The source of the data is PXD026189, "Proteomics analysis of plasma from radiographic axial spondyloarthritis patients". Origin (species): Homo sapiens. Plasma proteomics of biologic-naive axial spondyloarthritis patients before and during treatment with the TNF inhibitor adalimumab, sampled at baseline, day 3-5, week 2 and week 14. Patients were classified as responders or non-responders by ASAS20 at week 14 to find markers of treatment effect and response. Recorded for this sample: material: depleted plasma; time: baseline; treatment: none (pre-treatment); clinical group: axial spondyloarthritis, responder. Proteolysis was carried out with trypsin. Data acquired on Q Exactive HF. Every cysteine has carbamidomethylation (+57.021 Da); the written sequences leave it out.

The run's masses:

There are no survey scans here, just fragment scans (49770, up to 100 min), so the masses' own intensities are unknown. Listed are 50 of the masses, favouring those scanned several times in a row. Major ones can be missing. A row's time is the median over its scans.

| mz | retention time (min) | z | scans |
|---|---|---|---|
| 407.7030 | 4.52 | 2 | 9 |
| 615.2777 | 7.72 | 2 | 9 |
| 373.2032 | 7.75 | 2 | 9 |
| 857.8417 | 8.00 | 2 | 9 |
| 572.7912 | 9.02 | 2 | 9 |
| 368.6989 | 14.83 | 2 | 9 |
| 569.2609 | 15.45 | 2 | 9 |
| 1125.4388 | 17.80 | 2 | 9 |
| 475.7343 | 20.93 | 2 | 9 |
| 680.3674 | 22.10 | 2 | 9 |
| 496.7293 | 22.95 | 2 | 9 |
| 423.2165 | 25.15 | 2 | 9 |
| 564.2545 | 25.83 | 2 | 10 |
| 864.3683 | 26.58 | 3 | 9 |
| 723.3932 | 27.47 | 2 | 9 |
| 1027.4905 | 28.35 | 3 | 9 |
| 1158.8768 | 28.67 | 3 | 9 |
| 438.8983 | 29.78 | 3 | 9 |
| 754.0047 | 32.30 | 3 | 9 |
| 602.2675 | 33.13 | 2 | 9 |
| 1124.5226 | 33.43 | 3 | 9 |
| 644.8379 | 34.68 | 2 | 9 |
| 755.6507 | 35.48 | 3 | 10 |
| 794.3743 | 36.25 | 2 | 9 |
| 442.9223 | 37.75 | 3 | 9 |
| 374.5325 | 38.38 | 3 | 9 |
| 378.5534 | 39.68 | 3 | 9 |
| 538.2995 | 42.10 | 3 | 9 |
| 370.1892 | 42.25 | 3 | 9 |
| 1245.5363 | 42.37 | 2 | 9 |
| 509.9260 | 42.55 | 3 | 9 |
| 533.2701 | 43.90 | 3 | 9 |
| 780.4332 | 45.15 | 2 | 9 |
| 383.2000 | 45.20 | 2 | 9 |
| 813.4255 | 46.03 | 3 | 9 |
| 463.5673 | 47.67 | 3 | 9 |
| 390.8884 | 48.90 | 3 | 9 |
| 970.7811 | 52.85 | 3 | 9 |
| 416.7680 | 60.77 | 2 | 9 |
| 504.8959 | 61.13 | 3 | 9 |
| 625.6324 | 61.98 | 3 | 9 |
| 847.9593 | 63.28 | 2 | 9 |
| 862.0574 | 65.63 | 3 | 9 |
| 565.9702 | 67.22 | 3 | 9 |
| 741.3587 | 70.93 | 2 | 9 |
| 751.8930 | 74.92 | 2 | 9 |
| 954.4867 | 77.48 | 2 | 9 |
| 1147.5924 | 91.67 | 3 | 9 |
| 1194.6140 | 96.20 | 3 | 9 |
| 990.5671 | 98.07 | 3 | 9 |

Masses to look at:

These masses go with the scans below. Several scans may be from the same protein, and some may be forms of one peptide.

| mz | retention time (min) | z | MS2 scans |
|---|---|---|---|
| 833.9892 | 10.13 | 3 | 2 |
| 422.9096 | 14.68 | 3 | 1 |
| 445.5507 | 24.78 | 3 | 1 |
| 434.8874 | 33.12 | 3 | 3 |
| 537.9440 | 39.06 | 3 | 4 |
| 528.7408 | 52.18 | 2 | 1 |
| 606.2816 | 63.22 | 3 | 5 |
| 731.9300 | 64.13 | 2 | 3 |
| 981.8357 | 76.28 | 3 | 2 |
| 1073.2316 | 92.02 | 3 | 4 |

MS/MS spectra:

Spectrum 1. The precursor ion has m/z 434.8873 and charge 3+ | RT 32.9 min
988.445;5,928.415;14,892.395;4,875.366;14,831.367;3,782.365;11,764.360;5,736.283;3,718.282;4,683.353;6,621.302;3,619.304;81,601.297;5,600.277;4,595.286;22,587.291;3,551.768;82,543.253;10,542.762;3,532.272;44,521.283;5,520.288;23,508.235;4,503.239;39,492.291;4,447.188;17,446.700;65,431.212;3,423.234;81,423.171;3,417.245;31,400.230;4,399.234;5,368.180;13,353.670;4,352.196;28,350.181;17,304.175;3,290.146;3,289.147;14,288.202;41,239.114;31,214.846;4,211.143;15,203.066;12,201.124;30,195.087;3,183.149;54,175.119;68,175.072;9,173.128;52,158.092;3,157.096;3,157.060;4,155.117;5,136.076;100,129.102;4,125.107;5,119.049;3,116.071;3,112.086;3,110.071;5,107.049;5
Leading candidate: LSPLGEEMRDR (prob. 0.99)
Protein: Apolipoprotein A-I (APOA1, P02647)
Peak annotations: 175.12: y1 | 290.15: y2 | 289.15: y4(2+) | 353.67: y5(2+) | 892.40: y7 | 446.70: y7(2+) | 503.24: y8(2+) | 551.77: y9(2+) | 368.18: y9(3+) | 595.29: y10(2+) | 201.12: b2 | 158.09: y1-NH3 | 875.37: y7-NH3 | 988.45: y8-NH3 | 542.76: y9-H2O(2+) | 543.25: y9-NH3(2+) | 173.13: a2 | 112.09: immonium R-NH3
Likely also present: THLAPYSDELR [z=3] - 239.11: b2 | 288.20: y2 | 352.20: b3 | 417.25: y3 | 423.23: b4 | 520.29: b5 | 532.27: y4 | 619.30: y5 | 683.35: b6 | 782.37: y6

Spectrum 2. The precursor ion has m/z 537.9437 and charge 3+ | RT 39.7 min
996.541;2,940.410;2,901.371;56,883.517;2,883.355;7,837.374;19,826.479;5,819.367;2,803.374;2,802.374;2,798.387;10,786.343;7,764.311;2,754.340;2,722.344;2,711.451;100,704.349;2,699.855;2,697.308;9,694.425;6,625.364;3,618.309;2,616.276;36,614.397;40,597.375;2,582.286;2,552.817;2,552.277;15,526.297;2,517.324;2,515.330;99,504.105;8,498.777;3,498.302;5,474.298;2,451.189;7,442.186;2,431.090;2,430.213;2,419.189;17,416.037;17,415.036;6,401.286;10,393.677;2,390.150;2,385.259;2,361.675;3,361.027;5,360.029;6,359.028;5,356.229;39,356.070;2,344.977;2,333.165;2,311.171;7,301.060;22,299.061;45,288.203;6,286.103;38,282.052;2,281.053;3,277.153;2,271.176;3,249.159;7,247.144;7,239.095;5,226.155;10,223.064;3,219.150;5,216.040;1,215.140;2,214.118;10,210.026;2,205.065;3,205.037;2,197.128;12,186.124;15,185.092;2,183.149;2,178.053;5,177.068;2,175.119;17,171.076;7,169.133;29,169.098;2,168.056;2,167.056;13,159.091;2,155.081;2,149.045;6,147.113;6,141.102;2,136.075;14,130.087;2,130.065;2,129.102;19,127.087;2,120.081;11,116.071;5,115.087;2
Leading candidate: M[+15.9949]GPKGEP[+15.9949]GDPVNLLR (prob. 0.70)
Protein: Ficolin-3 (FCN3, O75636), if the peptide is right
Peak annotations: 175.12: y1 | 288.20: y2 | 401.29: y3 | 515.33: y4 | 614.40: y5 | 711.45: y6 | 356.23: y6(2+) | 826.48: y7 | 996.54: y9 | 498.78: y9(2+) | 205.07: b2 | 430.21: b4 | 616.28: b6 | 786.34: b8 | 393.68: b8(2+) | 901.37: b9 | 451.19: b9(2+) | 271.18: y2-NH3 | 498.30: y4-NH3 | 597.38: y5-NH3 | 694.43: y6-NH3 | 552.28: b6-CH4SO | 722.34: b8-CH4SO | 837.37: b9-CH4SO | 883.36: b9-H2O | 442.19: b9-H2O(2+) | 177.07: a2 | 127.09: int GP-CO | 155.08: int GP | 169.13: int PV-CO | 171.08: int P[+15.9949]G | 186.12: int KG | 197.13: int PV | 214.12: int VN | 226.16: int PK | 286.10: int P[+15.9949]GD | 311.17: int PVN | 582.29: int PKGEP[+15.9949]G

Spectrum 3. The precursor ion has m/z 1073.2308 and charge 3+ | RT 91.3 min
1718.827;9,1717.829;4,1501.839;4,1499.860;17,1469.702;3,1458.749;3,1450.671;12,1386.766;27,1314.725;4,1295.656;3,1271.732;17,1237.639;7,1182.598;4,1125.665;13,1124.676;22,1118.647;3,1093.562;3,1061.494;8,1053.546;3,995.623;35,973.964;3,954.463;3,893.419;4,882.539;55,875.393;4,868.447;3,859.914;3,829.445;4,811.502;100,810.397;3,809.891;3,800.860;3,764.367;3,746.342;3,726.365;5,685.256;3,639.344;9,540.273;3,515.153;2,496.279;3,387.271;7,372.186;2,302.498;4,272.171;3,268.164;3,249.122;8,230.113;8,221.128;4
Leading candidate: TFSEWLESVKENPAVIDFELAPIVDLVR picked at isotope +1 (prob. 0.50); else TFSEWLESVKEN[+0.9840]PAVIDFELAPIVDLVR (prob. 0.05)
Protein: Complement component C6 (C6, P13671), if the peptide is right
Peak annotations for the leading candidate: 387.27: y3 | 811.50: y7 | 882.54: y8 | 995.62: y9 | 1124.68: y10 | 1271.73: y11 | 1386.77: y12 | 1499.86: y13 | 249.12: b2 | 764.37: b6 | 893.42: b7 | 1450.67: b12 | 809.89: b14(2+) | 1717.83: b15 | 746.34: b6-H2O | 875.39: b7-H2O | 1061.49: b9-H2O | 221.13: a2 | 268.16: int PAV | 372.19: int KEN | 496.28: int PAVID | 810.40: b14(2+) iso1 | 1718.83: b15 iso1

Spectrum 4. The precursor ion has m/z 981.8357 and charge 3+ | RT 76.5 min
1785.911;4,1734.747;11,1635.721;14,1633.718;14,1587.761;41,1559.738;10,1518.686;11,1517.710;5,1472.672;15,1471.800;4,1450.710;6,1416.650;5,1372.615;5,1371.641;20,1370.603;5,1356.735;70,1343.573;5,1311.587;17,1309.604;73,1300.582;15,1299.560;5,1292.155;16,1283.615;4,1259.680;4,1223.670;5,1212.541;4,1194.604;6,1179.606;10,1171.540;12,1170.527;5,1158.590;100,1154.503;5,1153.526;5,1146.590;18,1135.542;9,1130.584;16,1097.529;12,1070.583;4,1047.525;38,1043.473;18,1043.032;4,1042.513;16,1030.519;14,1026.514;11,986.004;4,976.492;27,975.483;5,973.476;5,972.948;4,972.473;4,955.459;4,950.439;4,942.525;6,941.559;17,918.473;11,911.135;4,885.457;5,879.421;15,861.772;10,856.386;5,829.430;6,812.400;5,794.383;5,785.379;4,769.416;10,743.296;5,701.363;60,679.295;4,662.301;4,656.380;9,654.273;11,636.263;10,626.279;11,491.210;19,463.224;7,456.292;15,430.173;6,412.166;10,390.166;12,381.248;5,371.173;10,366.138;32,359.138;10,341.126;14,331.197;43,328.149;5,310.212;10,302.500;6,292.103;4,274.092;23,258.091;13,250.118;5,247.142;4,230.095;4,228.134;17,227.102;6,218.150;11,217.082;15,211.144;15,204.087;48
Leading candidate: SVLRPSQ[+0.9840]FGGQPCTAPLVAFQPCIPSK (prob. 0.95)
Protein: Complement component C6 (C6, P13671)
Peak annotations: 331.20: y3 | 701.36: y6 | 829.43: y7 | 976.49: y8 | 1047.53: y9 | 1146.59: y10 | 1259.68: y11 | 1356.74: y12 | 1785.91: y16 | 986.00: y18(2+) | 456.29: b4 | 769.42: b7 | 1030.52: b10 | 1158.59: b11 | 1587.76: b15 | 794.38: b15(2+) | 812.40: y7-NH3 | 785.38: b15-H2O(2+) | 310.21: int PLV | 341.13: int PCT-H2O | 359.14: int PCT | 371.17: int PCI | 381.25: int APLV | 430.17: int PCTA | 656.38: int PLVAFQ

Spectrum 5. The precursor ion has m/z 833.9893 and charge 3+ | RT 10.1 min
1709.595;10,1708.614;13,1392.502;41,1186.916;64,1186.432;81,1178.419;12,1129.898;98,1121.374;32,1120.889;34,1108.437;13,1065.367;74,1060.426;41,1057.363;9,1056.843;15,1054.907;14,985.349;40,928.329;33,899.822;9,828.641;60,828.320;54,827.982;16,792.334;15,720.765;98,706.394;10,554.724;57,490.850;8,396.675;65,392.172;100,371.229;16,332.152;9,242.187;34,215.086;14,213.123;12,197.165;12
Leading candidate: KLECNGENDCGDNSDERDCGR (prob. 0.99)
Protein: Complement component C6 (C6, P13671)
Peak annotations: 392.17: y3 | 332.15: y5(2+) | 792.33: y6 | 396.68: y6(2+) | 1108.44: y9 | 554.72: y9(2+) | 720.77: y12(2+) | 899.82: y15(2+) | 928.33: y16(2+) | 985.35: y17(2+) | 1065.37: y18(2+) | 1129.90: y19(2+) | 1186.43: y20(2+) | 242.19: b2 | 371.23: b3 | 1060.43: b9 | 1392.50: b12 | 1708.61: b15 | 1054.91: b18(2+) | 1056.84: y18-NH3(2+) | 1120.89: y19-H2O(2+) | 1121.37: y19-NH3(2+) | 827.98: prec-H2O(3+) | 828.32: prec-NH3(3+)

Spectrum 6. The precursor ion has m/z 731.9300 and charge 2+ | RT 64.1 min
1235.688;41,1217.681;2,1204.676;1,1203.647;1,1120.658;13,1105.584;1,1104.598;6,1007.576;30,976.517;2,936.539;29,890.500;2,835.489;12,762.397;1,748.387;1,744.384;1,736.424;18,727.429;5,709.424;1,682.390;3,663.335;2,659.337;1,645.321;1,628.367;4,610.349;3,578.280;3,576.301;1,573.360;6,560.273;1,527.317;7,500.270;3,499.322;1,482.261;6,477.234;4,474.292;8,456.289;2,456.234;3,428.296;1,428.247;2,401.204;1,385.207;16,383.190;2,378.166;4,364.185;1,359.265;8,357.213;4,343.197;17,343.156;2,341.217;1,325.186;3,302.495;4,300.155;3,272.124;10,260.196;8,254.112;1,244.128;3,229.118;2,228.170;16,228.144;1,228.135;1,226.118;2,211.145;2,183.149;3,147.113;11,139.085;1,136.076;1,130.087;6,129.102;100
Leading candidate: VKDLATVYVDVLK (prob. 0.99)
Protein: Apolipoprotein A-I (APOA1, P02647)
Peak annotations: 147.11: y1 | 260.20: y2 | 359.27: y3 | 474.29: y4 | 573.36: y5 | 736.42: y6 | 835.49: y7 | 936.54: y8 | 1007.58: y9 | 1120.66: y10 | 1235.69: y11 | 682.39: y12(2+) | 228.17: b2 | 343.20: b3 | 527.32: b5 | 628.37: b6 | 727.43: b7 | 890.50: b8 | 1104.60: b10 | 1203.65: b11 | 129.10: y1-H2O | 130.09: y1-NH3 | 1217.68: y11-H2O | 211.15: b2-NH3 | 325.19: b3-H2O | 610.35: b6-H2O | 709.42: b7-H2O | 499.32: a5 | 229.12: int DL | 244.13: int KD | 300.16: int DLA | 357.21: int KDL | 364.19: int TVY | 378.17: int YVD | 401.20: int DLAT | 428.25: int KDLA | 477.23: int VYVD | 136.08: immonium Y

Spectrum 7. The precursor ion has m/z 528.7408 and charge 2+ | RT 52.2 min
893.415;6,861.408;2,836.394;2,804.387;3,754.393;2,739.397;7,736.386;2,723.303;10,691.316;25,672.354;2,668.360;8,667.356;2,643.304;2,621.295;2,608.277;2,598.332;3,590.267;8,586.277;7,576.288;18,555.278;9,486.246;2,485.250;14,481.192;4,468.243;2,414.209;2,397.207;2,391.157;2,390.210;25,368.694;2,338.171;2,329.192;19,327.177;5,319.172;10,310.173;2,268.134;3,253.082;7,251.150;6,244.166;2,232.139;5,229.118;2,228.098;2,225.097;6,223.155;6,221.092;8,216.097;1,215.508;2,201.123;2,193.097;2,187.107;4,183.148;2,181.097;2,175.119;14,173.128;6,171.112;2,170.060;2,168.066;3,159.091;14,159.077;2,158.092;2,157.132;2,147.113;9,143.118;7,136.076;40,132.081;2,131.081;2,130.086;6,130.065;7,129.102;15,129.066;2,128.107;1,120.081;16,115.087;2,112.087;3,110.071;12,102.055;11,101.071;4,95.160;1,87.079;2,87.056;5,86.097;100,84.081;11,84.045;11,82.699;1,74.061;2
Leading candidate: none found

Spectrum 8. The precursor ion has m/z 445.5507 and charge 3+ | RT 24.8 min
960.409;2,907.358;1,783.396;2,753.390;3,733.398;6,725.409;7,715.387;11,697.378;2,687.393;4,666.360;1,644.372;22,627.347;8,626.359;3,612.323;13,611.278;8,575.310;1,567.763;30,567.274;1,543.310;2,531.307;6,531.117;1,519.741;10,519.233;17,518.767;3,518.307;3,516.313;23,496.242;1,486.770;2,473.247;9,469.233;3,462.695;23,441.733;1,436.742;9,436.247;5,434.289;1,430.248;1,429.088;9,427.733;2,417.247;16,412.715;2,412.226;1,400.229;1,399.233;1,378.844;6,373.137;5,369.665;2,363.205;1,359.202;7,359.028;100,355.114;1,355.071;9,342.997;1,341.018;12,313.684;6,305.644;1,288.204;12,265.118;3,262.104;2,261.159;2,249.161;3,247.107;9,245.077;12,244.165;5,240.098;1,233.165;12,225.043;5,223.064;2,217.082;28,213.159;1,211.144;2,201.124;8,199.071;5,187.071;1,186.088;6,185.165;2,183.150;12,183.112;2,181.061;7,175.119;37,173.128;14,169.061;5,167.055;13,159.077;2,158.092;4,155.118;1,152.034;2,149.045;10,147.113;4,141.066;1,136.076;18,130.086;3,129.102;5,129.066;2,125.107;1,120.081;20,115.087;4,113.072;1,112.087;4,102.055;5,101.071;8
Compared with scan 1, the neutral mass is about 31.99 Da heavier. Recurring here: that scan's b2 and y1. Moved by the same mass, divided by the ion's charge: scan 1's y5(2+) to 369.67, y7(2+) to 462.70, y8(2+) to 519.23, y9(2+) to 567.76, y9(3+) to 378.84.
Leading candidate: LSPLGEEM[+31.9898]RDR (prob. 0.90)
Protein: Apolipoprotein A-I (APOA1, P02647)
Peak annotations: 175.12: y1 | 369.67: y5(2+) | 462.70: y7(2+) | 519.23: y8(2+) | 567.76: y9(2+) | 378.84: y9(3+) | 611.28: y10(2+) | 201.12: b2 | 158.09: y1-NH3 | 907.36: y7-NH3 | 183.11: b2-H2O | 173.13: a2 | 102.06: immonium E | 112.09: immonium R-NH3

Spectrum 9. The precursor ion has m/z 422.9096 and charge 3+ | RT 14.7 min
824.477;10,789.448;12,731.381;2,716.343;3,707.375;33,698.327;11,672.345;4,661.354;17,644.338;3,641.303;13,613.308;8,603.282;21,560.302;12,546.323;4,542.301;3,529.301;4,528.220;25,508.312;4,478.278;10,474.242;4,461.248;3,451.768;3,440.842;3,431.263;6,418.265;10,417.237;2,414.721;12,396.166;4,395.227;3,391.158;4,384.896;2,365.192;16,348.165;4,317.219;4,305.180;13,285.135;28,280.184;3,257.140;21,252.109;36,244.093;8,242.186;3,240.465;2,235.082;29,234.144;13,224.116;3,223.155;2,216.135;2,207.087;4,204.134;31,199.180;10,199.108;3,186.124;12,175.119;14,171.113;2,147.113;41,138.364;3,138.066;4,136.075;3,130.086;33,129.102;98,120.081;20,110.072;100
Leading candidate: NHIIKDQLASK (prob. 0.99)
Protein: Transforming growth factor-beta-induced protein ig-h3 (TGFBI, Q15582)
Peak annotations: 147.11: y1 | 234.14: y2 | 305.18: y3 | 418.27: y4 | 546.32: y5 | 661.35: y6 | 789.45: y7 | 395.23: y7(2+) | 451.77: y8(2+) | 508.31: y9(2+) | 384.90: y10(3+) | 252.11: b2 | 365.19: b3 | 478.28: b4 | 129.10: y1-H2O | 130.09: y1-NH3 | 216.14: y2-H2O | 529.30: y5-NH3 | 235.08: b2-NH3 | 348.17: b3-NH3 | 461.25: b4-NH3 | 224.12: a2 | 417.24: prec-NH3(3+) | 242.19: int IK | 244.09: int DQ | 110.07: immonium H

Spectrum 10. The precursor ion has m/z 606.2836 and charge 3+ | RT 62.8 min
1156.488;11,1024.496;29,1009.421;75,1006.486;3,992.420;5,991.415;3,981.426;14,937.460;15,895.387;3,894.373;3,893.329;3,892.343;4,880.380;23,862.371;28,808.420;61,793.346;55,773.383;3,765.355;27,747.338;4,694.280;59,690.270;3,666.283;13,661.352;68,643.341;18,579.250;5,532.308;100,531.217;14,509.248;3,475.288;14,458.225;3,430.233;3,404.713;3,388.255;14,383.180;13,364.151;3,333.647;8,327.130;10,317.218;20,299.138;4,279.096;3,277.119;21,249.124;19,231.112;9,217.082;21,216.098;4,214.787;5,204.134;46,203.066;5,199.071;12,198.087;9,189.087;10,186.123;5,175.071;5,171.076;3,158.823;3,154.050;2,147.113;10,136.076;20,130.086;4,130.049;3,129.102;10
Leading candidate: DSGRDYVSQ[+0.9840]FEGSALGK (prob. 0.99)
Protein: Apolipoprotein A-I (APOA1, P02647)
Peak annotations: 147.11: y1 | 204.13: y2 | 317.22: y3 | 388.26: y4 | 475.29: y5 | 532.31: y6 | 661.35: y7 | 808.42: y8 | 404.71: y8(2+) | 937.46: y9 | 1024.50: y10 | 203.07: b2 | 531.22: b5 | 694.28: b6 | 793.35: b7 | 880.38: b8 | 1009.42: b9 | 1156.49: b10 | 129.10: y1-H2O | 130.09: y1-NH3 | 186.12: y2-H2O | 643.34: y7-H2O | 1006.49: y10-H2O | 862.37: b8-H2O | 991.42: b9-H2O | 175.07: a2 | 666.28: a6 | 765.36: a7 | 981.43: a9 | 189.09: int SQ[+0.9840]-CO | 198.09: int GSA-H2O | 199.07: int SQ[+0.9840]-H2O | 216.10: int GSA | 217.08: int SQ[+0.9840] | 249.12: int Q[+0.9840]F-CO | 277.12: int Q[+0.9840]F | 279.10: int DY | 364.15: int SQ[+0.9840]F | 136.08: immonium Y

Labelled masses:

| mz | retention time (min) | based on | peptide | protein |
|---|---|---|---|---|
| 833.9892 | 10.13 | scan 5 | KLECNGENDCGDNSDERDCGR | C6 |
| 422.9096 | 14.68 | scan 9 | NHIIKDQLASK | TGFBI |
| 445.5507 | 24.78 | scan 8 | LSPLGEEM[+31.9898]RDR | APOA1 |
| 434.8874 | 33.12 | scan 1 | LSPLGEEMRDR | APOA1 |
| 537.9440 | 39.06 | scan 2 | M[+15.9949]GPKGEP[+15.9949]GDPVNLLR (uncertain) | FCN3, if the peptide is right |
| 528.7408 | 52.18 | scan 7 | unknown | - |
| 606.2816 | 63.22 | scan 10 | DSGRDYVSQ[+0.9840]FEGSALGK | APOA1 |
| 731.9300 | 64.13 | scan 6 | VKDLATVYVDVLK | APOA1 |
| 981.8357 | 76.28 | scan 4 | SVLRPSQ[+0.9840]FGGQPCTAPLVAFQPCIPSK | C6 |
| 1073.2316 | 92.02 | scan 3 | TFSEWLESVKENPAVIDFELAPIVDLVR picked at isotope +1 (only a guess) | C6, if the peptide is right |

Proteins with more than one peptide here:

- Scans 1, 6, 8 and 10: 3 peptides of Apolipoprotein A-I (APOA1, P02647). These scans cover residues 35-64 and 165-175 of its 267 residues.
- Scans 4 and 5: 2 peptides of Complement component C6 (C6, P13671). These scans cover residues 105-131 and 155-175 of its 934 residues. Scan 3 may belong here too.